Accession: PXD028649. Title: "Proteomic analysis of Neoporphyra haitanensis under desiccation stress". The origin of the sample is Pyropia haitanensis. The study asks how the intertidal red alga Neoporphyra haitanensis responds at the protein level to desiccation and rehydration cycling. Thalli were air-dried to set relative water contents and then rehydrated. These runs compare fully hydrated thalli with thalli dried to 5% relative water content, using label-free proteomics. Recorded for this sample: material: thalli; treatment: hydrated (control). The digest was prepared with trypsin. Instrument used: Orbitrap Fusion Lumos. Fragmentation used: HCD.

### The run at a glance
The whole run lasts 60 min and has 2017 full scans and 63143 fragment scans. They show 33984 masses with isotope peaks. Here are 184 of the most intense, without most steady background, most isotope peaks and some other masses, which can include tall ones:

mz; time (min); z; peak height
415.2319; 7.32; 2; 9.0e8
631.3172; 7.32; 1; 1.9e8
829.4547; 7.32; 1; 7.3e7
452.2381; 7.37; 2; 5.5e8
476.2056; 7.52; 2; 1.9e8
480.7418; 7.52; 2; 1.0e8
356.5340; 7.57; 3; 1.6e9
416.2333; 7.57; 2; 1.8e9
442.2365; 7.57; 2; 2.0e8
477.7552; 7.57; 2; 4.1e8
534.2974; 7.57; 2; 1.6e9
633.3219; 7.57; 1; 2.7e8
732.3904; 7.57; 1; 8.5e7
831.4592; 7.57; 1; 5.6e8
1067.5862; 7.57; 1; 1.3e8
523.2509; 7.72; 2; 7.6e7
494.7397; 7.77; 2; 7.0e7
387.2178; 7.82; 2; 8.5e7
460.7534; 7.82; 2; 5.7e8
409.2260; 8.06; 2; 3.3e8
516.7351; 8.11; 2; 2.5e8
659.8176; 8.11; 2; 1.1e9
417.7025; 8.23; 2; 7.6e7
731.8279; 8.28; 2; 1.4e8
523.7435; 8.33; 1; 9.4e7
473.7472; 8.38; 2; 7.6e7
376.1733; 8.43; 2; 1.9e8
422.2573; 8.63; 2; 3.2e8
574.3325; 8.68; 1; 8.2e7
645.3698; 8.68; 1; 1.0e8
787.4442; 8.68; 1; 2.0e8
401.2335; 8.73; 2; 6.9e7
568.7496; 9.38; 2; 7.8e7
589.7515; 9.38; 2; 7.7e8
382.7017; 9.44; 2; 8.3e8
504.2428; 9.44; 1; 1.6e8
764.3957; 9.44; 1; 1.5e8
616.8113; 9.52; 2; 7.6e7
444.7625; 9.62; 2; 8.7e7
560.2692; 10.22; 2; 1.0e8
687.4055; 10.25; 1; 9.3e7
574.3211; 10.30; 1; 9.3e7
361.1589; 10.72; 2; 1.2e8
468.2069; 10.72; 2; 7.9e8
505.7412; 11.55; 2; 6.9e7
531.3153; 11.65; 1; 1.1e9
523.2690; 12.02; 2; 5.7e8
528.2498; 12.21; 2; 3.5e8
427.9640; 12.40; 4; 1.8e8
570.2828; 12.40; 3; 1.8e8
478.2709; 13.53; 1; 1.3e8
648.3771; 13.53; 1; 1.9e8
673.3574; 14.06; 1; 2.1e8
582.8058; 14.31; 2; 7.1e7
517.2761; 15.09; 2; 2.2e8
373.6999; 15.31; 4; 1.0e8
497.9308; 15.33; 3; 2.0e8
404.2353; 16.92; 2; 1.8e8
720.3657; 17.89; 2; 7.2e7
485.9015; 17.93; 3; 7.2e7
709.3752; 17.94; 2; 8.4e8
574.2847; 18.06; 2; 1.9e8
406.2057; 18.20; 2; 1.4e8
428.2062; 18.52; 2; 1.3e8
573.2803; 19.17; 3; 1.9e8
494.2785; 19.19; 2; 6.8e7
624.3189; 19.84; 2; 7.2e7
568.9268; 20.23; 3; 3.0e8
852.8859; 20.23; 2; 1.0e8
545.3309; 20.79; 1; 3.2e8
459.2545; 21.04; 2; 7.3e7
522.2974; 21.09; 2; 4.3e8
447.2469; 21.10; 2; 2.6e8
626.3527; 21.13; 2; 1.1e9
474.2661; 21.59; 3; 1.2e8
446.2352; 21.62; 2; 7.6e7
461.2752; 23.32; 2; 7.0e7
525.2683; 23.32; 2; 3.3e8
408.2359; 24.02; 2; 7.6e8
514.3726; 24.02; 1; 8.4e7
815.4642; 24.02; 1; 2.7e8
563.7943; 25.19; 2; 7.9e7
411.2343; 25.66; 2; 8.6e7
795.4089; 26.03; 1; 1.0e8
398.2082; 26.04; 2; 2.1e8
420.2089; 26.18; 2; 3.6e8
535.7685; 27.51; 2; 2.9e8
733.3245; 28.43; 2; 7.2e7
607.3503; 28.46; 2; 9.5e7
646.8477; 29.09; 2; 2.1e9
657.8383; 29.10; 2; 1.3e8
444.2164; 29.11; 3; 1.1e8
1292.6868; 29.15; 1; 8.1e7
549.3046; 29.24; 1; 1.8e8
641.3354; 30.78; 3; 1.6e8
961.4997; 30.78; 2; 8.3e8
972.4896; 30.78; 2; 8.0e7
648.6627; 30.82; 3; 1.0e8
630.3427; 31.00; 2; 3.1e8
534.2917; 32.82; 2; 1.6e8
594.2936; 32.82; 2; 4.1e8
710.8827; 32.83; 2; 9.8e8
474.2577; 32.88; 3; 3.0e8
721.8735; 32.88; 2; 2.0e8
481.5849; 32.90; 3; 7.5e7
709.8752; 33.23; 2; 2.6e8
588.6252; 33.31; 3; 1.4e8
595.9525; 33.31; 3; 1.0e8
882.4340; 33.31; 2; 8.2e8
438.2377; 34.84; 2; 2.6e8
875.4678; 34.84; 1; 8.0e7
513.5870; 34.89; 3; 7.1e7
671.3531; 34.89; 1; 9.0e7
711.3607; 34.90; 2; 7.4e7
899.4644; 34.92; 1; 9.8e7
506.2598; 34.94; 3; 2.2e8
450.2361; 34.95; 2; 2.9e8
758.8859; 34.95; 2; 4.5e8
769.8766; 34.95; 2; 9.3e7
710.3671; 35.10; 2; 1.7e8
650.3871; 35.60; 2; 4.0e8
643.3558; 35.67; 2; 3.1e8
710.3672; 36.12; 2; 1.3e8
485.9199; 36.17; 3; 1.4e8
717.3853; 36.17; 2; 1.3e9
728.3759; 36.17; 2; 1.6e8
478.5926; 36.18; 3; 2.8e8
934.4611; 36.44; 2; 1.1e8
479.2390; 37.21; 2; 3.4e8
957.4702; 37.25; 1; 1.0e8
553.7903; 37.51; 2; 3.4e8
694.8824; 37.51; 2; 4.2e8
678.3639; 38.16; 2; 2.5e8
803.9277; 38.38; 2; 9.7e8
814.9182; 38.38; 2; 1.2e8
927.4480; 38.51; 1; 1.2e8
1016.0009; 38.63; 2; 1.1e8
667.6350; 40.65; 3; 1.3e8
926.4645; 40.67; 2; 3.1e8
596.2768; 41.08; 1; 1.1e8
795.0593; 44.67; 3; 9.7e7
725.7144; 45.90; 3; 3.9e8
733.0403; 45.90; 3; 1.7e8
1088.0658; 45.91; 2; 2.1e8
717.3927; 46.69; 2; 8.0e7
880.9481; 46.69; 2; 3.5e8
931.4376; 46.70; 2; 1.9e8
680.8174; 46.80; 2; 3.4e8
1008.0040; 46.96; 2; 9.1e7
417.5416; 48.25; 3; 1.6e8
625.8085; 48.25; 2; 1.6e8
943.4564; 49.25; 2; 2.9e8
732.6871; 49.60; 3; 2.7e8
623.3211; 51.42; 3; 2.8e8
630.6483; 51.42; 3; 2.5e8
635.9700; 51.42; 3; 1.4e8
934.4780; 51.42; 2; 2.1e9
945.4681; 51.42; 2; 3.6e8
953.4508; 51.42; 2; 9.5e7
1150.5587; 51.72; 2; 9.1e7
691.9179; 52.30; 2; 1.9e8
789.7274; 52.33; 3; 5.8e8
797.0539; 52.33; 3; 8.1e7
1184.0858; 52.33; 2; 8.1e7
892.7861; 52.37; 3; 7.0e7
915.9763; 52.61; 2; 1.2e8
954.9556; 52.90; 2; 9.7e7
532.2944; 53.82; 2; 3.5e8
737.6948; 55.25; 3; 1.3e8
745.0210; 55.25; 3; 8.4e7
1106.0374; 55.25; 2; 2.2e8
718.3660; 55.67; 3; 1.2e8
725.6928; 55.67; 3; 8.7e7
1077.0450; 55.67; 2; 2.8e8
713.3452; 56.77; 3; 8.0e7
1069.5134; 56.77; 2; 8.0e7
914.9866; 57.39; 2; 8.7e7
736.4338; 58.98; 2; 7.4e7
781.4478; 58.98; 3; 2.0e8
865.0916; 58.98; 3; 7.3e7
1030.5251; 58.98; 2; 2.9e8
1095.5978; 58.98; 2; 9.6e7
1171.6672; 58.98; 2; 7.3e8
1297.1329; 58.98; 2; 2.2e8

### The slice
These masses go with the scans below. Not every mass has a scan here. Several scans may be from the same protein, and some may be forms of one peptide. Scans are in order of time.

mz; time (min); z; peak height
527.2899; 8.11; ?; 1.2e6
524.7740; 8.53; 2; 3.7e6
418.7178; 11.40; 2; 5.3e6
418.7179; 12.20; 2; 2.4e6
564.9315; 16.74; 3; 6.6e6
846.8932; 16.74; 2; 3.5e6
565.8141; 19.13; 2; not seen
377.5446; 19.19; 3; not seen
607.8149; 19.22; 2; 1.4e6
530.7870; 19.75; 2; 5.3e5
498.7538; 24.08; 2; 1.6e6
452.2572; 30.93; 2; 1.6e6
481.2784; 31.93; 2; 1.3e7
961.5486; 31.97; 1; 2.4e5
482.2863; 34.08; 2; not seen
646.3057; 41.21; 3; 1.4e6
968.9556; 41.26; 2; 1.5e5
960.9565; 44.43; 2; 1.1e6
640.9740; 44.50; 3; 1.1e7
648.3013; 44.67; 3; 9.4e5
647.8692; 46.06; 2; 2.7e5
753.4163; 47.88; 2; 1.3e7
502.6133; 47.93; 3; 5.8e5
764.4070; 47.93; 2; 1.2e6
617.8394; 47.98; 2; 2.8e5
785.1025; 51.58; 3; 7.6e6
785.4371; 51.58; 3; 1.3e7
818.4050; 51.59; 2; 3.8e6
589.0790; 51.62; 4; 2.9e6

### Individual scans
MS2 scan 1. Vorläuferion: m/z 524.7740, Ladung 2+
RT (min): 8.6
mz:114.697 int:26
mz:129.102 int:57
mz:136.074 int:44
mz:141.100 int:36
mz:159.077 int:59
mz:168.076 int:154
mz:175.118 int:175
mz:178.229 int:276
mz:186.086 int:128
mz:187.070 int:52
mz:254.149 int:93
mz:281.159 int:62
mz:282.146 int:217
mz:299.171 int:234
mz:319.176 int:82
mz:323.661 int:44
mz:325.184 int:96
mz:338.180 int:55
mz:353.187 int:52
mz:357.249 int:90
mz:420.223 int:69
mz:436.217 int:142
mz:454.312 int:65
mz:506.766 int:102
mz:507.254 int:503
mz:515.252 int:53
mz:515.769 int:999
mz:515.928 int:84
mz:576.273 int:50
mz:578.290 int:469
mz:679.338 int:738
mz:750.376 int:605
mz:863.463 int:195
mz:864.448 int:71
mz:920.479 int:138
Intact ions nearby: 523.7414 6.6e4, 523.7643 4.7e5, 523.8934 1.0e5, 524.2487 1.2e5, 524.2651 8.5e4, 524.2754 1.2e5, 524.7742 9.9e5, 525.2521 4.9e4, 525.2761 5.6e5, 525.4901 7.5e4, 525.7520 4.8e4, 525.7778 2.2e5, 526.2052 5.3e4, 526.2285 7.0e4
Identified fragments:
175.118	y1 +R
319.176	y3 +GS
420.223	y4 +T
507.254	y5 +S
578.290	y6 +A
679.338	y7 +T
750.376	y8 +A
863.463	y9 +L
920.479	y10 +G
186.086	b2 +QG
299.171	b3 +L
168.076	b2-18
281.159	b3-18
282.146	b3-17
353.187	b4-17
515.769	prec-18(2+)
159.077	int(AS)
Peptide candidates:
1. QGLATASTGSR | firm, 99%

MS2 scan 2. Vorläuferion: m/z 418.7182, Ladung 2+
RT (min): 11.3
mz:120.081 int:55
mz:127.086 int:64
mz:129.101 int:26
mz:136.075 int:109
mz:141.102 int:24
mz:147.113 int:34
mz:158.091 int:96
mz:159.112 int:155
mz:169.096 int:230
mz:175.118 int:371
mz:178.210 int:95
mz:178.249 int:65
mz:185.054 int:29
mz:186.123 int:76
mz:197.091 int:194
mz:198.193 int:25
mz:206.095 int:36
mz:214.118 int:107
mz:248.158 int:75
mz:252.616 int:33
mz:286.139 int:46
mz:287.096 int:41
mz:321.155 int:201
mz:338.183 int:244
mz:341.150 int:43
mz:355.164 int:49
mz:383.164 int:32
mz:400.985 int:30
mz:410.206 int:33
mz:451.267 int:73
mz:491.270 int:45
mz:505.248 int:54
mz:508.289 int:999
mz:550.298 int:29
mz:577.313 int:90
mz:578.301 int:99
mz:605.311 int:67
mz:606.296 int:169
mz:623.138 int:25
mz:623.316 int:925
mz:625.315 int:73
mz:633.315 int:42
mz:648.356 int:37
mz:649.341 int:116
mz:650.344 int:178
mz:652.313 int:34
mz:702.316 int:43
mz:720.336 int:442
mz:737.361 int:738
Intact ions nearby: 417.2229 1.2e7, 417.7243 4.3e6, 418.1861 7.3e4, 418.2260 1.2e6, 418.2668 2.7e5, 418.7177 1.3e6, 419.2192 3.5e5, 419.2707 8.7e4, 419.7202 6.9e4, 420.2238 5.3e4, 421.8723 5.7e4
Identified fragments:
175.118	y1 +R
338.183	y2 +Y
451.267	y3 +I
508.289	y4 +G
623.316	y5 +D
737.361	y7 +GG
214.118	b3 +VGG
158.091	y1-17
321.155	y2-17
605.311	y5-18
606.296	y5-17
720.336	y7-17
129.101	a2
186.123	a3
410.206	prec-17(2+)
286.139	int(DGI)
136.075	immonium Y
Peptide candidates:
1. VGGDGIYR | firm, 99%

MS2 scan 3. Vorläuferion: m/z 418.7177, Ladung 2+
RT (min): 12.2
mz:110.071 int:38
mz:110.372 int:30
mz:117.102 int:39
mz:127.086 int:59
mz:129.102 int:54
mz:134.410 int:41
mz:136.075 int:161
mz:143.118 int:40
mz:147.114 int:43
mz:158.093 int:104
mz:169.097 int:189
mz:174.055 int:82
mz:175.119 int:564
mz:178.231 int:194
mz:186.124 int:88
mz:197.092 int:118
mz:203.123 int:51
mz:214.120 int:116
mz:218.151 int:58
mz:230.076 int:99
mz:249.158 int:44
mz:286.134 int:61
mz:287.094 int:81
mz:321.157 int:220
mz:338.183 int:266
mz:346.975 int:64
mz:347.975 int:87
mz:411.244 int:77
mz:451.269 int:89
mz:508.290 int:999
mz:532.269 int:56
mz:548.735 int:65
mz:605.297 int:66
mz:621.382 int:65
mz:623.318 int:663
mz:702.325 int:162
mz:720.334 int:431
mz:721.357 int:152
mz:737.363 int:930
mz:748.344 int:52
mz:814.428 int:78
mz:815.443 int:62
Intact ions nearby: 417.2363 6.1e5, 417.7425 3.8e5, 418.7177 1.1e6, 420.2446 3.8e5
Same precursor as scan 2. Shared peaks include scan 2's b3, y1, y2, y3, y4, y5 and y7.
Identified fragments:
175.119	y1 +R
338.183	y2 +Y
451.269	y3 +I
508.290	y4 +G
623.318	y5 +D
737.363	y7 +GG
214.120	b3 +VGG
158.093	y1-17
321.157	y2-17
720.334	y7-17
129.102	a2
186.124	a3
136.075	immonium Y
Peptide candidates:
1. VGGDGIYR | firm, 99%

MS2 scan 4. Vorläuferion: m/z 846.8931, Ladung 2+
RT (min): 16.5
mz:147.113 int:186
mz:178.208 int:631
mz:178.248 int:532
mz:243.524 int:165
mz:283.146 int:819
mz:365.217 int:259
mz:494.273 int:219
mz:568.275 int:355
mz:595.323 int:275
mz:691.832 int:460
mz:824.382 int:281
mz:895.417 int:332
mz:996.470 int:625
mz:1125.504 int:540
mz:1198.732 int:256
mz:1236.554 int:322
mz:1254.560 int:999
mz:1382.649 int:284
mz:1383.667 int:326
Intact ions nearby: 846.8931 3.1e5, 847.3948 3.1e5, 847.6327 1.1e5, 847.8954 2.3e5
Identified fragments:
147.113	y1 +K
365.217	y3 +FA
824.382	y7
895.417	y8 +A
996.470	y9 +T
1125.504	y10 +E
1254.560	y11 +E
1382.649	y12 +K
691.832	y12(2+)
568.275	b4
1236.554	y11-18
283.146	a2
Peptide candidates:
1. FYKEETANDTEFAK | firm, 99%

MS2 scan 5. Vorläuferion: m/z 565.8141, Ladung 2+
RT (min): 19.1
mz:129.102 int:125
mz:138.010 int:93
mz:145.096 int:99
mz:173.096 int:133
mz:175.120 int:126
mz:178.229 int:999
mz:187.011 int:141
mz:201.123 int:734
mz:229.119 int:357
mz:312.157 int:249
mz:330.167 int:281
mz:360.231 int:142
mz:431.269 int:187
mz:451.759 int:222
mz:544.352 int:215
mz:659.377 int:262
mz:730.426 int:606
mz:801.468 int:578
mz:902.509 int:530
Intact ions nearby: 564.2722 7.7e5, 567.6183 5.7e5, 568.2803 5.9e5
Identified fragments:
175.120	y1 +R
360.231	y3 +GK
431.269	y4 +A
544.352	y5 +L
659.377	y6 +D
730.426	y7 +A
801.468	y8 +A
902.509	y9 +T
451.759	y9(2+)
229.119	b2 +DL
330.167	b3 +T
312.157	b3-18
201.123	a2
Peptide candidates:
1. DLTAADLAGKR | firm, 99%

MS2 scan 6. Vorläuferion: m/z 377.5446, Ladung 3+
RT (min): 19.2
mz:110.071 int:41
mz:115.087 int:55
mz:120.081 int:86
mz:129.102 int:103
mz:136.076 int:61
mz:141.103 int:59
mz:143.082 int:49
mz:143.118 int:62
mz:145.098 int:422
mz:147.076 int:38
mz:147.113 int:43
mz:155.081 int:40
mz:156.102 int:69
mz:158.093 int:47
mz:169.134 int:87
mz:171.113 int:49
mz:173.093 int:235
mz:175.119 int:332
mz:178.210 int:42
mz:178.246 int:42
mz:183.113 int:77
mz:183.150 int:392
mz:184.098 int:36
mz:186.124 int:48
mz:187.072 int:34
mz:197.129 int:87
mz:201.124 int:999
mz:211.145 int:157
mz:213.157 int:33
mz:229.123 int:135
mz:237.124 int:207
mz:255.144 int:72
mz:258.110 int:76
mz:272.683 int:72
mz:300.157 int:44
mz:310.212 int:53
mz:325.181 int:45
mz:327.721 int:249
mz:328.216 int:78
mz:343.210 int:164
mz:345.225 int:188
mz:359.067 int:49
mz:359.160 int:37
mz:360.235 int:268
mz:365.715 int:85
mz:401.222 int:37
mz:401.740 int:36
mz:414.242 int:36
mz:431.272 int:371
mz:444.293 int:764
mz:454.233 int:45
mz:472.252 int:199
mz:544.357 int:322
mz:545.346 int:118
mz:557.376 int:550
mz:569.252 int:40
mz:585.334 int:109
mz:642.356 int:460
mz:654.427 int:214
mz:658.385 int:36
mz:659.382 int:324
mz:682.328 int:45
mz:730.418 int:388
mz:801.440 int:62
Same neutral mass as scan 5, in a different charge state and at about the same time. The peaks in common include that scan's y1, y3, y4, y5, y6 and y7.
Identified fragments:
175.119	y1 +R
360.235	y3 +GK
431.272	y4 +A
544.357	y5 +L
272.683	y5(2+)
659.382	y6 +D
730.418	y7 +A
365.715	y7(2+)
158.093	y1-17
343.210	y3-17
414.242	y4-17
642.356	y6-17
454.233	b5-18
569.252	b6-18
201.124	a2
115.087	int(AA-28)
143.082	int(AA)
145.098	int(TA-28)
155.081	int(TA-18)
173.093	int(TA)
186.124	int(GK)
187.072	int(AD)
258.110	int(AAD)
300.157	int(ADL)
Peptide candidates:
1. DLTAADLAGKR | firm, 98%

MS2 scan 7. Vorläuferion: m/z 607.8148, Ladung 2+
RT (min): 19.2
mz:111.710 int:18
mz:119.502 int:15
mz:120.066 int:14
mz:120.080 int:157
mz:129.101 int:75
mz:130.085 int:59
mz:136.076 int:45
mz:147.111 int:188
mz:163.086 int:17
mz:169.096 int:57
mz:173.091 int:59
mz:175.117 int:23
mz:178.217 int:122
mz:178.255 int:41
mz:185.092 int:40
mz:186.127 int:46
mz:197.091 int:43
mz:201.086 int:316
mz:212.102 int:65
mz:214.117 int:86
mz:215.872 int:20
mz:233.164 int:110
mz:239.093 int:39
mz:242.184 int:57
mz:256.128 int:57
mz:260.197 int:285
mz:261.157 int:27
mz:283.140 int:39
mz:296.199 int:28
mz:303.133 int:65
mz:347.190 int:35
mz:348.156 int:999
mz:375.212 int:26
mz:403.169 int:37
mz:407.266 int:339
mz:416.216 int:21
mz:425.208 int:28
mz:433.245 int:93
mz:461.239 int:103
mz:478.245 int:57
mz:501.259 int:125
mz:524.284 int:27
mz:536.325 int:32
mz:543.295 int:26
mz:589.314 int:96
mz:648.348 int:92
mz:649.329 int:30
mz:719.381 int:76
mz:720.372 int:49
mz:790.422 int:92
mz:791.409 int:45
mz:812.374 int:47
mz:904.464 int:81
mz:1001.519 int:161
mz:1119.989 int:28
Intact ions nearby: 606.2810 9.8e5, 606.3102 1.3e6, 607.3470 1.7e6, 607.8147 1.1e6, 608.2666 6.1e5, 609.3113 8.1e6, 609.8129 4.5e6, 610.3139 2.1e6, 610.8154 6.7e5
Identified fragments:
147.111	y1 +K
347.190	y3 +AE
648.348	y6 +AVM
719.381	y7 +A
790.422	y8 +A
904.464	y9 +N
1001.519	y10 +P
501.259	y10(2+)
214.117	b2 +VN
425.208	b4 +PN
130.085	y1-17
197.091	b2-17
478.245	b5-18
720.372	b8-17
186.127	a2
283.140	int(PNA)
524.284	int(PNAAAV)
Peptide candidates:
1. VNPNAAAVMAEK | firm, 99%

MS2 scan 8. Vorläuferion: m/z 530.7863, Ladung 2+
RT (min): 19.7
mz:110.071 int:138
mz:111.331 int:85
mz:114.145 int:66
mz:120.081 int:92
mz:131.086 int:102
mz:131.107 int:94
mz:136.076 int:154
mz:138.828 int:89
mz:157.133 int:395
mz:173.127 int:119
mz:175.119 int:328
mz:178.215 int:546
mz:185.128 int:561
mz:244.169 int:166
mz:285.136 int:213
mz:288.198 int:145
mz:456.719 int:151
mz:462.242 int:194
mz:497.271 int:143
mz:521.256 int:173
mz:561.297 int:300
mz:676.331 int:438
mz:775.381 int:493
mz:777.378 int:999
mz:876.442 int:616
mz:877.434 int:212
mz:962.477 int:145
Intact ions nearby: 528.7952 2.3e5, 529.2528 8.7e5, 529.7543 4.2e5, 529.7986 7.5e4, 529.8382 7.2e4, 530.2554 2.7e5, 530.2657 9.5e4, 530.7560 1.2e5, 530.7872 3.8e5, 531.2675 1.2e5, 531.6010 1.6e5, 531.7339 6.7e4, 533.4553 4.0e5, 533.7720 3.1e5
Identified fragments:
175.119	y1 +R
561.297	y5
676.331	y6 +D
777.378	y7 +T
876.442	y8 +V
185.128	b2 +AL
157.133	a2
Peptide candidates:
1. ALVTDVASER | good, 95%

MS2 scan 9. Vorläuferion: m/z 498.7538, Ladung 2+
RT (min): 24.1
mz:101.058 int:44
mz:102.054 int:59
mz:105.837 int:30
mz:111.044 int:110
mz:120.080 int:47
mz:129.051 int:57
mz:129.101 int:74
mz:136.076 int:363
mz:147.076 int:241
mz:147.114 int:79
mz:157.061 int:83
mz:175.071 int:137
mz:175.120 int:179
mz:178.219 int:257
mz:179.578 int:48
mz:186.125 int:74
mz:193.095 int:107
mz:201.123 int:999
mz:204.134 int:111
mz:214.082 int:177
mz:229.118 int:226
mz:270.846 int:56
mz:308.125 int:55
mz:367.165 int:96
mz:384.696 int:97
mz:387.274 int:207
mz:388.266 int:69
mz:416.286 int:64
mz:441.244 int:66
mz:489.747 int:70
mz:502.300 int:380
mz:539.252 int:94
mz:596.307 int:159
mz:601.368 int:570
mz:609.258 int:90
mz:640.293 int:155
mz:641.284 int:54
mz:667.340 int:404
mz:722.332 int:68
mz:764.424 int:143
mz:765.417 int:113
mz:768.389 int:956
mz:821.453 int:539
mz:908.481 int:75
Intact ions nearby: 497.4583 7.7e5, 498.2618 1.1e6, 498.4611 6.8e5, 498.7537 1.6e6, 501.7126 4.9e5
Compared with scan 5, this peptide measures about 134.12 Da lighter. Recurring here: that scan's b2. Shifted by that mass, divided by the ion's charge: scan 5's y7 to 596.307 (y6 here), y8 to 667.340 (y7 here), y9 to 768.389 (y8 here), y9(2+) to 384.696 (y8(2+) here).
Identified fragments:
147.114	y1 +K
204.134	y2 +G
596.307	y6
667.340	y7 +A
768.389	y8 +T
384.696	y8(2+)
441.244	y9(2+) +L
229.118	b2 +DL
609.258	b6
722.332	b7 +L
129.101	y1-18
186.125	y2-18
201.123	a2
489.747	prec-18(2+)
Peptide candidates:
1. DLTAADLAGK and a sodium ion in place of a proton (+21.982 Da), position not fixed by the fragments | good, 90%

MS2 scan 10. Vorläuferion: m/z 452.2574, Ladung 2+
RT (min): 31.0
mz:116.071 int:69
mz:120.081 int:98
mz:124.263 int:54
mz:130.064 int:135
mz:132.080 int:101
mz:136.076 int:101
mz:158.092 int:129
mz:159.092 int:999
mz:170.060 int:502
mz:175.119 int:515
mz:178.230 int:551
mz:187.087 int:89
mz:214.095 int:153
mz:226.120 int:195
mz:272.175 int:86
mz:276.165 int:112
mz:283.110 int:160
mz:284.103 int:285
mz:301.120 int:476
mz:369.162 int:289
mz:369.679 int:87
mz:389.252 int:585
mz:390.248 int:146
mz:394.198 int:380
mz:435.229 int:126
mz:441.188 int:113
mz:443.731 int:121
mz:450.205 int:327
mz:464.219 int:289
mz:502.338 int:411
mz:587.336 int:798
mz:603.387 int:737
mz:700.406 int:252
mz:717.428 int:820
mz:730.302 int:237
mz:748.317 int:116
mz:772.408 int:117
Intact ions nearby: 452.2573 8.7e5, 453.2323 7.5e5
Identified fragments:
175.119	y1 +R
276.165	y2 +T
389.252	y3 +L
502.338	y4 +I
603.387	y5 +T
717.428	y6 +N
158.092	y1-17
700.406	y6-17
284.103	b2-17
159.092	immonium W
Peptide candidates:
1. WNTILTR | firm, 99%

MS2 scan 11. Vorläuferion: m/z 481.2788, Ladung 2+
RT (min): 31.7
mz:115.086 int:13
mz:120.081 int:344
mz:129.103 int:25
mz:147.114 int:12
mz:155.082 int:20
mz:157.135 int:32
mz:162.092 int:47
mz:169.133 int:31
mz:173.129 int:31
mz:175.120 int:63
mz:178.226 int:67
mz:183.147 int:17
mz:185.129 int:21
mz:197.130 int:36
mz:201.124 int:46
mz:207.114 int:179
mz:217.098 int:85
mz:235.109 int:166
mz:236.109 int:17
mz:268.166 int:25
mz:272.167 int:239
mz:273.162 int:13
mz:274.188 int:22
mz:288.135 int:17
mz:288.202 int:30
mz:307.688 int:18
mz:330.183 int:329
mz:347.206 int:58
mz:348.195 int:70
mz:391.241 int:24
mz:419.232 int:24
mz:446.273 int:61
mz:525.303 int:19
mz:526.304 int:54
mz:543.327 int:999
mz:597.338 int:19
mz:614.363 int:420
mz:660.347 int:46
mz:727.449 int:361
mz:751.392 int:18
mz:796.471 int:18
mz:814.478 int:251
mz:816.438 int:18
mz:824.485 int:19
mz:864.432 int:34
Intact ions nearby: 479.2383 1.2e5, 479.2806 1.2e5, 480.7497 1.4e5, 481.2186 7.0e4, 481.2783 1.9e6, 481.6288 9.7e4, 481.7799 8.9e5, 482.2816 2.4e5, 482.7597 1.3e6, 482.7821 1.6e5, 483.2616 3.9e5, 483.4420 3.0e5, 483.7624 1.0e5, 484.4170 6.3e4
Identified fragments:
175.120	y1 +R
347.206	y3 +AT
446.273	y4 +V
543.327	y5 +P
272.167	y5(2+)
614.363	y6 +A
307.688	y6(2+)
727.449	y7 +L
814.478	y8 +S
235.109	b2 +FS
348.195	b3 +L
419.232	b4 +A
526.304	y5-17
796.471	y8-18
217.098	b2-18
330.183	b3-18
597.338	b6-18
207.114	a2
157.135	int(LA-28)
169.133	int(PV-28)
173.129	int(SL-28)
185.129	int(LA)
197.130	int(PV)
201.124	int(SL)
268.166	int(APV)
120.081	immonium F
Peptide candidates:
1. FSLAPVATR | firm, 99%

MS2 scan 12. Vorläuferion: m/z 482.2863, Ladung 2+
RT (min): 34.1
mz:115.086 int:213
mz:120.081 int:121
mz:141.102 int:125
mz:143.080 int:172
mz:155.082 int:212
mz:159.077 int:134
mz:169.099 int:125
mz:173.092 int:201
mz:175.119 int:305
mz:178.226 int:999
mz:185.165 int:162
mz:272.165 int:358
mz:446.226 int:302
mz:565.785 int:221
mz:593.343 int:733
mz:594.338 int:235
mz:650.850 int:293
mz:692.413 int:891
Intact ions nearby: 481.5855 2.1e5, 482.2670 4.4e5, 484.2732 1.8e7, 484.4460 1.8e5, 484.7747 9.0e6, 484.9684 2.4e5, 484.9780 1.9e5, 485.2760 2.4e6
Identified fragments:
175.119	y1 +R
593.343	y5
692.413	y6 +V
159.077	b2 +SA
272.165	b3 +I
155.082	int(AT-18)
173.092	int(AT)
120.081	immonium F
Peptide candidates:
1. SAIVVFATR | good, 95%

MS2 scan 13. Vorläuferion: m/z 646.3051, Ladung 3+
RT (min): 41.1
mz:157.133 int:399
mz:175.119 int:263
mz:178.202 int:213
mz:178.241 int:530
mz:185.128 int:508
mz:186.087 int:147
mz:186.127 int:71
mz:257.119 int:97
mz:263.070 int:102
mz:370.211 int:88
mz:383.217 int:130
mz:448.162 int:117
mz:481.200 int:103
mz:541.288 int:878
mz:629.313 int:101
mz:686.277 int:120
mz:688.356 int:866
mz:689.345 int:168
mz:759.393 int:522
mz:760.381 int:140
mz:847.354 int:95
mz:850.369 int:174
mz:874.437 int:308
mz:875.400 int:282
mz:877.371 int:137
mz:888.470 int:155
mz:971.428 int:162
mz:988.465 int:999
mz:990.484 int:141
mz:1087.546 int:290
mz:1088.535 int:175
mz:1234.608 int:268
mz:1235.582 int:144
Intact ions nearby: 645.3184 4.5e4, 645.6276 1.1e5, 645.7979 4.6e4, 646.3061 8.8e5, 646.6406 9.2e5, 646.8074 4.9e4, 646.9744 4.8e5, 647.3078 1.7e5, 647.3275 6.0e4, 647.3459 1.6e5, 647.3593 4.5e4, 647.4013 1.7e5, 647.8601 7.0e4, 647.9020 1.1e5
Identified fragments:
175.119	y1 +R
383.217	y3 +AH
541.288	y5 +GT
688.356	y6 +F
759.393	y7 +A
988.465	y9 +ND
1087.546	y10 +V
1234.608	y11 +F
185.128	b2 +LA
370.211	b4 +AN
850.369	b8
971.428	y9-17
686.277	b7-17
157.133	a2
186.087	int(AN)
263.070	int(DM(+15.99))
Peptide candidates:
1. LAANADM(+15.99)FVNDAFGTAHR | firm, 99%

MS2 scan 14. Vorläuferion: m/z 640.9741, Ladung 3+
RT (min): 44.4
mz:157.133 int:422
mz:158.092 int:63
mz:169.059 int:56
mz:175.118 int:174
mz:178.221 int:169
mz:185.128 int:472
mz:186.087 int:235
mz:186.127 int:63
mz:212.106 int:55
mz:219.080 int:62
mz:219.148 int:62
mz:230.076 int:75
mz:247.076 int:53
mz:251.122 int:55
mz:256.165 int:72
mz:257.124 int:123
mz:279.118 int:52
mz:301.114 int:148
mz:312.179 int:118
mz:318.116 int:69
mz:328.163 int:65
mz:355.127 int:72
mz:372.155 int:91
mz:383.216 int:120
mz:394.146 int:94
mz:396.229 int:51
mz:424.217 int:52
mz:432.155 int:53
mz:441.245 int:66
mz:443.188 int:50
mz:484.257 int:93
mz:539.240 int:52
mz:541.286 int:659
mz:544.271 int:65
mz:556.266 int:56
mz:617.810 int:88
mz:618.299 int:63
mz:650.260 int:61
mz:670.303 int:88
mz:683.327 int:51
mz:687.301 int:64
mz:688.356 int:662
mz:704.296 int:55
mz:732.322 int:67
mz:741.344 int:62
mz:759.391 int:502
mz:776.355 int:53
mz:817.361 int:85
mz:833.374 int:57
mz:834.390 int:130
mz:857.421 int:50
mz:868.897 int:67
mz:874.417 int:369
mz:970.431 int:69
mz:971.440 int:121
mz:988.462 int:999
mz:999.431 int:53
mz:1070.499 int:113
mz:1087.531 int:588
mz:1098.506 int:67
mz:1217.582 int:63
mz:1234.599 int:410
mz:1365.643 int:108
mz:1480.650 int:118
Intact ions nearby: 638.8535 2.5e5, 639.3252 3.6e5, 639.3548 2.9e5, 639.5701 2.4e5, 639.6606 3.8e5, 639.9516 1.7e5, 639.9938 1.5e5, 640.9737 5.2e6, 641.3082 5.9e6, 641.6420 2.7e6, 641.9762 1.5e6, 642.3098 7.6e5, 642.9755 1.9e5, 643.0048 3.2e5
Against scan 13, the neutral mass is about 15.99 Da lighter. Recurring here: scan 13's y1, y3, y5, y6, y7, y9, y10 and y11. Moved by the same mass: that scan's b8 to 834.390.
Identified fragments:
175.118	y1 +R
312.179	y2 +H
383.216	y3 +A
484.257	y4 +T
541.286	y5 +G
688.356	y6 +F
759.391	y7 +A
874.417	y8 +D
988.462	y9 +N
1087.531	y10 +V
544.271	y10(2+)
1234.599	y11 +F
617.810	y11(2+)
1365.643	y12 +M
683.327	y12(2+)
1480.650	y13 +D
776.355	y14(2+) +A
833.374	y15(2+) +N
868.897	y16(2+) +A
185.128	b2 +LA
256.165	b3 +A
441.245	b5 +NA
556.266	b6 +D
687.301	b7 +M
834.390	b8 +F
158.092	y1-17
971.440	y9-17
1070.499	y10-17
1217.582	y11-17
732.322	y13-17(2+)
424.217	b5-17
539.240	b6-17
817.361	b8-17
157.133	a2
186.087	int(AN)
219.080	int(DM-28)
230.076	int(ND)
247.076	int(DM)
251.122	int(MF-28)
257.124	int(AAN)
279.118	int(MF)
301.114	int(NAD)
328.163	int(AANA)
372.155	int(ANAD)
394.146	int(DMF)
432.155	int(NADM)
Peptide candidates:
1. LAANADMFVNDAFGTAHR | firm, 99%

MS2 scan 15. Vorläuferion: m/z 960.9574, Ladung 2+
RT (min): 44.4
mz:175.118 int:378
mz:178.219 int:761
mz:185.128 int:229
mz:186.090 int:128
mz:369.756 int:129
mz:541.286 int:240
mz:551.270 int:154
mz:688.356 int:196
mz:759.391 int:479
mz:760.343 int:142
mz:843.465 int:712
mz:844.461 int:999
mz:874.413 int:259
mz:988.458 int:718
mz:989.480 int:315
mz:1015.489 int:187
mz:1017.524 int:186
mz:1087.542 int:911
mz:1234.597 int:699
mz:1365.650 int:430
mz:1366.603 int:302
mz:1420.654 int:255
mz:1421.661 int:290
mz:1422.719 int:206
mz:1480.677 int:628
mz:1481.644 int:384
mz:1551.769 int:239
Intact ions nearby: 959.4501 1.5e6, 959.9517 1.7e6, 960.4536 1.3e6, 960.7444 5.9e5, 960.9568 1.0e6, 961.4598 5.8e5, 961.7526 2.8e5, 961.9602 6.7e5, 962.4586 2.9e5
The same neutral mass as scan 14, at another charge and at about the same time. The peaks in common include that scan's y6, y7, y8, y9, y10, y11, y12 and y13.
Identified fragments:
175.118	y1 +R
541.286	y5
688.356	y6 +F
759.391	y7 +A
874.413	y8 +D
988.458	y9 +N
1087.542	y10 +V
1234.597	y11 +F
1365.650	y12 +M
1480.677	y13 +D
185.128	b2 +LA
186.090	int(AN)
Peptide candidates:
1. LAANADMFVNDAFGTAHR | firm, 99%

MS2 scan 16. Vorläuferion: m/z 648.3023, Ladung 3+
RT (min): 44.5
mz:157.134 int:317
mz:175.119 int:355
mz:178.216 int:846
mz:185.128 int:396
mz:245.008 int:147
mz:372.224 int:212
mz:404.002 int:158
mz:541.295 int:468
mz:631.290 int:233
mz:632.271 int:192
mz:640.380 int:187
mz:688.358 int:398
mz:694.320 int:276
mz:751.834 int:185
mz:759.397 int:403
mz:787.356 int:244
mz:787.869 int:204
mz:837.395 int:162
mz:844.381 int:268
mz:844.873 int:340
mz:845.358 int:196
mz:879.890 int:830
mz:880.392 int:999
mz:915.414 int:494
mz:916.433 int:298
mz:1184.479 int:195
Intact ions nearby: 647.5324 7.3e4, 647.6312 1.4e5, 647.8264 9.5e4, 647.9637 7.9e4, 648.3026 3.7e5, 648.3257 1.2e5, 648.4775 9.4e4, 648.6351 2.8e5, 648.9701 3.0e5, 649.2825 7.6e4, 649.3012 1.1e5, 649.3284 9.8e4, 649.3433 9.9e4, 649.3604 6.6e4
Relative to scan 14, the neutral mass is about 21.98 Da heavier. The peaks in common include that scan's b2, y1, y5, y6 and y7. Moved by the same mass, divided by the ion's charge: that scan's y12(2+) to 694.320, y14(2+) to 787.356, y15(2+) to 844.381, y16(2+) to 879.890.
Identified fragments:
175.119	y1 +R
541.295	y5
688.358	y6 +F
759.397	y7 +A
694.320	y12(2+)
751.834	y13(2+) +D
787.356	y14(2+) +A
844.381	y15(2+) +N
879.890	y16(2+) +A
915.414	y17(2+) +A
185.128	b2 +LA
916.433	b9-17
157.134	a2
880.392	y16(2+) M+1
Peptide candidates:
1. LAANADMFVNDAFGTAHR + a sodium ion in place of a proton (+21.982 Da) (site open) | good, 90%

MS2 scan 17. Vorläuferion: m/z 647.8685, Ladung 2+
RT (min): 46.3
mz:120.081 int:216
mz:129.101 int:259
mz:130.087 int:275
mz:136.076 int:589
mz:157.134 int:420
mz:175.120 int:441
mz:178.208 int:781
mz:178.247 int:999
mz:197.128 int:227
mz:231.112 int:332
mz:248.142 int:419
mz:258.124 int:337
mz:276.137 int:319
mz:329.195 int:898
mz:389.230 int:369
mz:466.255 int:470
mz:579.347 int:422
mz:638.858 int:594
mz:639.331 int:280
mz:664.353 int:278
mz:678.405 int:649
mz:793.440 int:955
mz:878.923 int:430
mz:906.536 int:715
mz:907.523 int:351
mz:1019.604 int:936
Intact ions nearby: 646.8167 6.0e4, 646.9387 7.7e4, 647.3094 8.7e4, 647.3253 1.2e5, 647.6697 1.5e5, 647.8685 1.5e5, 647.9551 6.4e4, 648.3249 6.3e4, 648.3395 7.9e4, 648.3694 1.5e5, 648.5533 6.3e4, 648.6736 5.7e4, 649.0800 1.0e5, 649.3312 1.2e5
Identified fragments:
175.120	y1 +R
329.195	y3 +PG
466.255	y4 +H
579.347	y5 +L
678.405	y6 +V
793.440	y7 +D
906.536	y8 +I
1019.604	y9 +I
276.137	b2 +QF
258.124	b2-18
248.142	a2
638.858	prec-18(2+)
120.081	immonium F
Peptide candidates:
1. QFIIDVLHPGR | firm, 99%

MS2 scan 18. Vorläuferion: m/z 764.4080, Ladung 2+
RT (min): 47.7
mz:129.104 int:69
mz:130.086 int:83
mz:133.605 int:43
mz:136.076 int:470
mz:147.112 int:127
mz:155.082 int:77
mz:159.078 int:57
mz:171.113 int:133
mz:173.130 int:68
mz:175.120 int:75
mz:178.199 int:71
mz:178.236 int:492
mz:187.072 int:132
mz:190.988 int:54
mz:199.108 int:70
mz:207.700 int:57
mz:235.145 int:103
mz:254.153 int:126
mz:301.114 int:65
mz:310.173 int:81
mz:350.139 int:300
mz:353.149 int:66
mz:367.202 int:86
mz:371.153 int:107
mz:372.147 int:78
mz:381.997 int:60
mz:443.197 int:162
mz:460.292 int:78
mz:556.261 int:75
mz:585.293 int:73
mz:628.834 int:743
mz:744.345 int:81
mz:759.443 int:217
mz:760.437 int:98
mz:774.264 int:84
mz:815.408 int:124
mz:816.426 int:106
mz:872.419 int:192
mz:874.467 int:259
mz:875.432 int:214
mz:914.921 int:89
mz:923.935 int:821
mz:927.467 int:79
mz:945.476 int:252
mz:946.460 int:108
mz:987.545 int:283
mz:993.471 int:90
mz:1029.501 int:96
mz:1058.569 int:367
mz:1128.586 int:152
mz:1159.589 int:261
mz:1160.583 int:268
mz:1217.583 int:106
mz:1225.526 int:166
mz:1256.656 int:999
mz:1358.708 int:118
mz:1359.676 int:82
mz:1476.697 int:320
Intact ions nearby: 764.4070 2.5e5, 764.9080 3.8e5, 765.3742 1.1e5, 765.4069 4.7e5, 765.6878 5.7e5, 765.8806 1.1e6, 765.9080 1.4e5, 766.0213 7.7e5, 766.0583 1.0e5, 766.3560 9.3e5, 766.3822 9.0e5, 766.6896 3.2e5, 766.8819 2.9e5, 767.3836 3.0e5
Identified fragments:
147.112	y1 +K
945.476	y9
1058.569	y10 +I
1159.589	y11 +T
1256.656	y12 +P
628.834	y12(2+)
159.078	b2 +AS
129.104	y1-18
130.086	y1-17
927.467	y9-18
254.153	b3-18
136.076	immonium Y
1160.583	y11 M+1
Peptide candidates:
1. ASIPTIEYLTAAGAK with a sodium ion in place of a proton (+21.982 Da); the site is not settled | tentative, 40%

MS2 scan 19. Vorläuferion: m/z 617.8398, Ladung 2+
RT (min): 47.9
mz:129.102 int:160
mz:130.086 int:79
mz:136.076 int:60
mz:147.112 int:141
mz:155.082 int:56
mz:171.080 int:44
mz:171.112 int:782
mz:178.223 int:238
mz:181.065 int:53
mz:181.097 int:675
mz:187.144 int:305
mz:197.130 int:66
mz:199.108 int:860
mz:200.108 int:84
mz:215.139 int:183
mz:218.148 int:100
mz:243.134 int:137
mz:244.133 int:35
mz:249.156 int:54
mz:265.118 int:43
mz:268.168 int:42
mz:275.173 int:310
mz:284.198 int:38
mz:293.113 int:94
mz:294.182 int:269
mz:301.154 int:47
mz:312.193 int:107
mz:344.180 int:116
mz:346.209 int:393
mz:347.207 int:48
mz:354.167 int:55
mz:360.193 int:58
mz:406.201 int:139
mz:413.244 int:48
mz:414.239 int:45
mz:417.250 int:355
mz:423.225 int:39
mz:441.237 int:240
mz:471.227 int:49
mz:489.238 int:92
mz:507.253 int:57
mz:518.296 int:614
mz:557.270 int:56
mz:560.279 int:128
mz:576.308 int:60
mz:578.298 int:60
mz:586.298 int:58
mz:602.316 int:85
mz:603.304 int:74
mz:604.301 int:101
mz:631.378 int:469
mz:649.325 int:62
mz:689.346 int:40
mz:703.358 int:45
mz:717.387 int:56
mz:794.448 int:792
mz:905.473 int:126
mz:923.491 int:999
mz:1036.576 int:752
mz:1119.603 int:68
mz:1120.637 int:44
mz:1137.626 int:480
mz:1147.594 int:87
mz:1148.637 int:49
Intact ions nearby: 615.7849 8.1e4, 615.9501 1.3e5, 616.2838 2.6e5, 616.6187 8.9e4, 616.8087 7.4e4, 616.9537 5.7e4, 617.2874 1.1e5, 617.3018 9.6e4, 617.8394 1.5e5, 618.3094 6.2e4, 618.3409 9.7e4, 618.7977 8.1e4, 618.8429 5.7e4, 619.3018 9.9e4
Identified fragments:
147.112	y1 +K
218.148	y2 +A
275.173	y3 +G
346.209	y4 +A
417.250	y5 +A
518.296	y6 +T
631.378	y7 +L
794.448	y8 +Y
923.491	y9 +E
1036.576	y10 +I
1137.626	y11 +T
199.108	b2 +PT
312.193	b3 +I
441.237	b4 +E
604.301	b5 +Y
717.387	b6 +L
129.102	y1-18
130.086	y1-17
905.473	y9-18
1119.603	y11-18
181.097	b2-18
294.182	b3-18
423.225	b4-18
586.298	b5-18
171.112	a2
284.198	a3
413.244	a4
576.308	a5
187.144	int(TI-28)
197.130	int(TI-18)
215.139	int(TI)
243.134	int(IE)
244.133	int(TAA)
265.118	int(EY-28)
293.113	int(EY)
301.154	int(TAAG)
406.201	int(IEY)
136.076	immonium Y
Peptide candidates:
1. PTIEYLTAAGAK | firm, 99%

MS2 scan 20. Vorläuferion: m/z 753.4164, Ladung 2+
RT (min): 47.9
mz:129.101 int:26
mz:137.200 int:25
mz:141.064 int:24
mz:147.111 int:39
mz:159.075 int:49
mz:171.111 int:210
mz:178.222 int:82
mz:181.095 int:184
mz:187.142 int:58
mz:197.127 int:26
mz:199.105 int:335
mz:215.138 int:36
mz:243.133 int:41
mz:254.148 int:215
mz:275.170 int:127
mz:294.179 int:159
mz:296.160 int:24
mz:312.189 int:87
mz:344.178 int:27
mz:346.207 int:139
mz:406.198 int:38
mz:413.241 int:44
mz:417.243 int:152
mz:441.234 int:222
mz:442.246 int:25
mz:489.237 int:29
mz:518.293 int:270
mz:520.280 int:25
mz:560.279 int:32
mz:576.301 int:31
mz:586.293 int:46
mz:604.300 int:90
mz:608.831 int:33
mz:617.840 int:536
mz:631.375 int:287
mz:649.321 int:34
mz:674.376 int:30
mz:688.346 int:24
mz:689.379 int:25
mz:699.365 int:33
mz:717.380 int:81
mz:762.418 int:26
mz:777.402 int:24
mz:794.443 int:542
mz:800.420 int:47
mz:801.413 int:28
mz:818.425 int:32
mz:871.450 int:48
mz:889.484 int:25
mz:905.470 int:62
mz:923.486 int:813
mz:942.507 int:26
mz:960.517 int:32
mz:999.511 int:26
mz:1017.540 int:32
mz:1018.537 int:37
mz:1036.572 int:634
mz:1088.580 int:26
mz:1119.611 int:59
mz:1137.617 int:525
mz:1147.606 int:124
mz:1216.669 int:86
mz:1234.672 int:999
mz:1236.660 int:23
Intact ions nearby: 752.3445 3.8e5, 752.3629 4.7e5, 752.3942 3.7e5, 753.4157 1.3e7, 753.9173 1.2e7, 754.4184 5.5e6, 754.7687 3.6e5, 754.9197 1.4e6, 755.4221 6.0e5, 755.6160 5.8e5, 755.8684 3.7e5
Against scan 19, the neutral mass is about 271.15 Da heavier. Recurring here: that scan's y4, y5, y6, y7, y8, y9, y10 and y11.
Identified fragments:
147.111	y1 +K
275.170	y3 +GA
346.207	y4 +A
417.243	y5 +A
518.293	y6 +T
631.375	y7 +L
794.443	y8 +Y
923.486	y9 +E
1036.572	y10 +I
1137.617	y11 +T
1234.672	y12 +P
617.840	y12(2+)
674.376	y13(2+) +I
159.075	b2 +AS
129.101	y1-18
777.402	y8-17
905.470	y9-18
1018.537	y10-18
1119.611	y11-18
1216.669	y12-18
608.831	y12-18(2+)
141.064	b2-18
254.148	b3-18
171.111	int(PT-28)
181.095	int(PT-18)
187.142	int(TI-28)
197.127	int(TI-18)
199.105	int(PT)
215.138	int(TI)
243.133	int(IE)
294.179	int(IPT-18)
312.189	int(IPT)
344.178	int(TIE)
406.198	int(IEY)
441.234	int(PTIE)
604.300	int(PTIEY)
717.380	int(PTIEYL)
Peptide candidates:
1. ASIPTIEYLTAAGAK | firm, 99%

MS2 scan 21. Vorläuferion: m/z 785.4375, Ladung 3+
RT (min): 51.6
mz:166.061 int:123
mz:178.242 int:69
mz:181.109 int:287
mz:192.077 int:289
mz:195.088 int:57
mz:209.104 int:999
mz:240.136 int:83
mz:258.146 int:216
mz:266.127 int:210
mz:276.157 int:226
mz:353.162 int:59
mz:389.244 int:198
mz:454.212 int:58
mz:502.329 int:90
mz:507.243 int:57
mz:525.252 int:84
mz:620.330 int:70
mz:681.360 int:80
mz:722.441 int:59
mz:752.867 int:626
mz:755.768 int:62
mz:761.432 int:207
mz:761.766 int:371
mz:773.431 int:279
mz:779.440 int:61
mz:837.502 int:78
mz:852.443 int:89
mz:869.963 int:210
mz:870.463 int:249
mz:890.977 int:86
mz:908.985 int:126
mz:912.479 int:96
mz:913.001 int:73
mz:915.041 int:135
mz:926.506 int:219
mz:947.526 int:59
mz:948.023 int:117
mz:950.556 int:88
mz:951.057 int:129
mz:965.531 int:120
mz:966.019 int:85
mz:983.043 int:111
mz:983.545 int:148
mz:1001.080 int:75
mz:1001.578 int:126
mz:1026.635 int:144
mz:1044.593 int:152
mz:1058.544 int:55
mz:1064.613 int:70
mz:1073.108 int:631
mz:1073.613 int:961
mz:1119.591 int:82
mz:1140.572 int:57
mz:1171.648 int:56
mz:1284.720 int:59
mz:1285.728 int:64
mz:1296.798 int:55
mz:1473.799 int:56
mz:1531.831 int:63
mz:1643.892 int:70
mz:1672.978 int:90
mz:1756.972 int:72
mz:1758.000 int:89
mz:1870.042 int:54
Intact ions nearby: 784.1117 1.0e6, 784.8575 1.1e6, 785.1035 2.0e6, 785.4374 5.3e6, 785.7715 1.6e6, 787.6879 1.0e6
Identified fragments:
276.157	y2 +EK
389.244	y3 +L
502.329	y4 +L
1026.635	y10
1672.978	y15
915.041	y17(2+) +GV
950.556	y18(2+) +A
1001.080	y19(2+) +T
1044.593	y20(2+) +S
1073.108	y21(2+) +G
761.432	y22(3+) +H
209.104	b2 +AH
266.127	b3 +G
353.162	b4 +S
454.212	b5 +T
525.252	b6 +A
869.963	b18(2+)
926.506	b19(2+) +L
983.043	b20(2+) +L
258.146	y2-18
1064.613	y21-17(2+)
507.243	b6-18
181.109	a2
779.440	prec-17(3+)
195.088	int(HG)
761.766	y22(3+) M+1
870.463	b18(2+) M+1
951.057	y18(2+) M+1
983.545	b20(2+) M+1
1001.578	y19(2+) M+1
1073.613	y21(2+) M+1
Peptide candidates:
1. AHGSTAGVTEFLRPSVAGLLLEK via the M+1 peak | firm, 99%

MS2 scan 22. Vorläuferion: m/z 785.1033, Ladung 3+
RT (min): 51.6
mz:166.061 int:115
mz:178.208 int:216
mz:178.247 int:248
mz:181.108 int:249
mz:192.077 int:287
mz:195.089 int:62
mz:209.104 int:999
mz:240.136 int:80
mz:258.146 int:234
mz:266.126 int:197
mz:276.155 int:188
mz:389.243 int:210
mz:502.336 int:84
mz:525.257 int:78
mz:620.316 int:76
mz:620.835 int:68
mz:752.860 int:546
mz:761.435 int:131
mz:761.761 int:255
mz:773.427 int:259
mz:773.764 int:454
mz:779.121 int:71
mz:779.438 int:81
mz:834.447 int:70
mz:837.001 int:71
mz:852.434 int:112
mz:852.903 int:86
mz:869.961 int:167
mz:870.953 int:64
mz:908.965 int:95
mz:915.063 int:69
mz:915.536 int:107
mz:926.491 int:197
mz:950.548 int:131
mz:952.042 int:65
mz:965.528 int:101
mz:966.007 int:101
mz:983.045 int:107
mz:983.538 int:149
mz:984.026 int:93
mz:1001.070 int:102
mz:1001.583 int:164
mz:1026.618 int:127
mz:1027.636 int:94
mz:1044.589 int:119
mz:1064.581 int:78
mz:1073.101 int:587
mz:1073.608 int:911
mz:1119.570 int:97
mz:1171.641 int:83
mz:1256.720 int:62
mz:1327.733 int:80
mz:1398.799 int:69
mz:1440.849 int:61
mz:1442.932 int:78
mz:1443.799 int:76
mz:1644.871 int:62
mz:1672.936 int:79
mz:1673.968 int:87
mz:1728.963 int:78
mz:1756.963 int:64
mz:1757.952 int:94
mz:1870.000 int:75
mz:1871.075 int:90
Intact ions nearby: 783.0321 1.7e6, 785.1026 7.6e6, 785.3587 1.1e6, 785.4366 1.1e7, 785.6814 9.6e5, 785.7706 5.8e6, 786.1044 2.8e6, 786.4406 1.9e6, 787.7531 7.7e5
Identified fragments:
276.155	y2 +EK
389.243	y3 +L
1026.618	y10
950.548	y18(2+)
1001.070	y19(2+) +T
1044.589	y20(2+) +S
1073.101	y21(2+) +G
209.104	b2 +AH
266.126	b3 +G
869.961	b18(2+)
926.491	b19(2+) +L
983.045	b20(2+) +L
258.146	y2-18
1064.581	y21-17(2+)
181.108	a2
779.438	prec-17(3+)
983.538	b20(2+) M+1
1073.608	y21(2+) M+1
Peptide candidates:
1. AHGSTAGVTEFLRPSVAGLLLEK | good, 90%

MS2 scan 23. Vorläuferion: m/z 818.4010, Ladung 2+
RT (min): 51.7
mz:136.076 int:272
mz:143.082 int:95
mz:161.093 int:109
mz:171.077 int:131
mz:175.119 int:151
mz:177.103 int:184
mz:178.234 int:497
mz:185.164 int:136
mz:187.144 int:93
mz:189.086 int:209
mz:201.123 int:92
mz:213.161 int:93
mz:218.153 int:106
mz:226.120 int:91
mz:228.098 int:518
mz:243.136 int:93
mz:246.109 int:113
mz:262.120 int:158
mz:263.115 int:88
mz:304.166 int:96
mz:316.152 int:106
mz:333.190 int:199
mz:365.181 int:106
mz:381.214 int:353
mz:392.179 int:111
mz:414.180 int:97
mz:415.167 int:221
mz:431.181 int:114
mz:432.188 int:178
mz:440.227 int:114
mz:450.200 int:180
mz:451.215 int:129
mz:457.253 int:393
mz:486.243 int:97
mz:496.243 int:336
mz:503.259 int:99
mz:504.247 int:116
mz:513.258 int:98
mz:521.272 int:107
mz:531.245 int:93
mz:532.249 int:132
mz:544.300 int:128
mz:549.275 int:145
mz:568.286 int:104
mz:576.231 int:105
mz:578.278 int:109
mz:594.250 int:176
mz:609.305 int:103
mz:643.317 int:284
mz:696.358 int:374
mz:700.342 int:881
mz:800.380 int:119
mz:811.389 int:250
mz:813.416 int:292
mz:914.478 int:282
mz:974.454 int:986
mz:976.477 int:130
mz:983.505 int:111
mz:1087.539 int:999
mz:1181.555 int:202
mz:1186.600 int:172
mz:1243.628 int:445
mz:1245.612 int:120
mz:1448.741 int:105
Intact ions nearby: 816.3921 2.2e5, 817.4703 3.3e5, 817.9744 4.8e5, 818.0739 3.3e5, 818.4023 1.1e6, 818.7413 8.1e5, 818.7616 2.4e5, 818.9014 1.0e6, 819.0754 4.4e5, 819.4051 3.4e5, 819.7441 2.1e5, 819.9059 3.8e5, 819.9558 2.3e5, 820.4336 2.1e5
Identified fragments:
218.153	y2 +AK
381.214	y3 +Y
496.243	y4 +D
696.358	y6 +SL
811.389	y7 +D
974.454	y8 +Y
1087.539	y9 +I
1186.600	y10 +V
1243.628	y11 +G
189.086	b2 +ST
246.109	b3 +G
450.200	b5 +FG
549.275	b6 +V
201.123	y2-17
171.077	b2-18
228.098	b3-18
432.188	b5-18
161.093	a2
521.272	a6
185.164	int(VI-28)
213.161	int(VI)
262.120	int(GFG)
304.166	int(FGV)
316.152	int(DSL)
431.181	int(DSLD)
136.076	immonium Y
Peptide candidates:
1. STGFGVIYDSLDYAK | firm, 99%

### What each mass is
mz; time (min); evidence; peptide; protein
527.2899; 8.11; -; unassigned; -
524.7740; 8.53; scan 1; QGLATASTGSR; Uncharacterized protein (A0ACC3BWQ8)
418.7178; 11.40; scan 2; VGGDGIYR; Uncharacterized protein (A0ACC3C4G1)
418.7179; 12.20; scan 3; VGGDGIYR; Uncharacterized protein (A0ACC3C4G1)
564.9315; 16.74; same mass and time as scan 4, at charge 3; FYKEETANDTEFAK; Phosphoglycerate kinase (B0M0U3)
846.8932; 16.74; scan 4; FYKEETANDTEFAK; Phosphoglycerate kinase (B0M0U3)
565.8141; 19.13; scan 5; DLTAADLAGKR; Phosphoglycerate kinase (B0M0U3)
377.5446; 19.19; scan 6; DLTAADLAGKR; Phosphoglycerate kinase (B0M0U3)
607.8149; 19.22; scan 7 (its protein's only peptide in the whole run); VNPNAAAVMAEK; Uncharacterized protein (A0ACC3BTB5) (rests on one peptide)
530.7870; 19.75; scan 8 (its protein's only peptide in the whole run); ALVTDVASER; Uncharacterized protein (A0ACC3BQW4) (rests on one peptide)
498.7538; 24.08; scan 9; DLTAADLAGK plus a sodium ion in place of a proton (+21.982 Da), site not determined; Phosphoglycerate kinase (B0M0U3)
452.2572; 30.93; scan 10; WNTILTR; Uncharacterized protein (A0ACC3C4G1)
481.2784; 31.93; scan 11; FSLAPVATR; Phosphoglycerate kinase (B0M0U3)
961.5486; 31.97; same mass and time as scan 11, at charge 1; FSLAPVATR; Phosphoglycerate kinase (B0M0U3)
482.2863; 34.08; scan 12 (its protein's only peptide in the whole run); SAIVVFATR; Uncharacterized protein (A0ACC3BS87) (rests on one peptide)
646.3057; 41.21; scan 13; LAANADM(+15.99)FVNDAFGTAHR; Phosphoglycerate kinase (B0M0U3)
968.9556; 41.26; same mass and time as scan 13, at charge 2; LAANADM(+15.99)FVNDAFGTAHR; Phosphoglycerate kinase (B0M0U3)
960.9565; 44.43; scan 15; LAANADMFVNDAFGTAHR; Phosphoglycerate kinase (B0M0U3)
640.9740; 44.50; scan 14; LAANADMFVNDAFGTAHR; Phosphoglycerate kinase (B0M0U3)
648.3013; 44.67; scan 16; LAANADMFVNDAFGTAHR + a sodium ion in place of a proton (+21.982 Da) (site open); Phosphoglycerate kinase (B0M0U3)
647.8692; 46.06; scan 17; QFIIDVLHPGR; Uncharacterized protein (A0ACC3BWQ8)
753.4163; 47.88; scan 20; ASIPTIEYLTAAGAK; Phosphoglycerate kinase (B0M0U3)
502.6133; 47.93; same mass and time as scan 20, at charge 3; ASIPTIEYLTAAGAK; Phosphoglycerate kinase (B0M0U3)
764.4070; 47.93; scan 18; ASIPTIEYLTAAGAK and a sodium ion in place of a proton (+21.982 Da), position not fixed by the fragments (only a guess); Phosphoglycerate kinase (B0M0U3), if the peptide is right
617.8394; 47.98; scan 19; PTIEYLTAAGAK; Phosphoglycerate kinase (B0M0U3)
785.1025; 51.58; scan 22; AHGSTAGVTEFLRPSVAGLLLEK; Phosphoglycerate kinase (B0M0U3)
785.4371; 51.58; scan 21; AHGSTAGVTEFLRPSVAGLLLEK via the M+1 peak; Phosphoglycerate kinase (B0M0U3)
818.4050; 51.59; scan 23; STGFGVIYDSLDYAK; Uncharacterized protein (A0ACC3BWQ8)
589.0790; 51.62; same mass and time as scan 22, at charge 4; AHGSTAGVTEFLRPSVAGLLLEK; Phosphoglycerate kinase (B0M0U3)

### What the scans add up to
- Scans 1, 17 and 23: 3 peptides of Uncharacterized protein (I4F81_004599, A0ACC3BWQ8, Pyropia yezoensis). These scans cover residues 24-34, 72-86 and 97-107 of its 132 residues.
- Scans 2, 3 and 10: 2 peptides of Uncharacterized protein (I4F81_007180, A0ACC3C4G1, Pyropia yezoensis). These scans cover residues 26-32 and 132-139 of its 140 residues.
- Scans 4, 5, 6, 9, 11, 13, 14, 15, 16, 19, 20, 21 and 22: 8 peptides of Phosphoglycerate kinase (B0M0U3, Pyropia yezoensis). These scans cover residues 65-75, 99-113, 131-139, 179-192 and 194-234 of its 457 residues. Scan 18 may belong here too.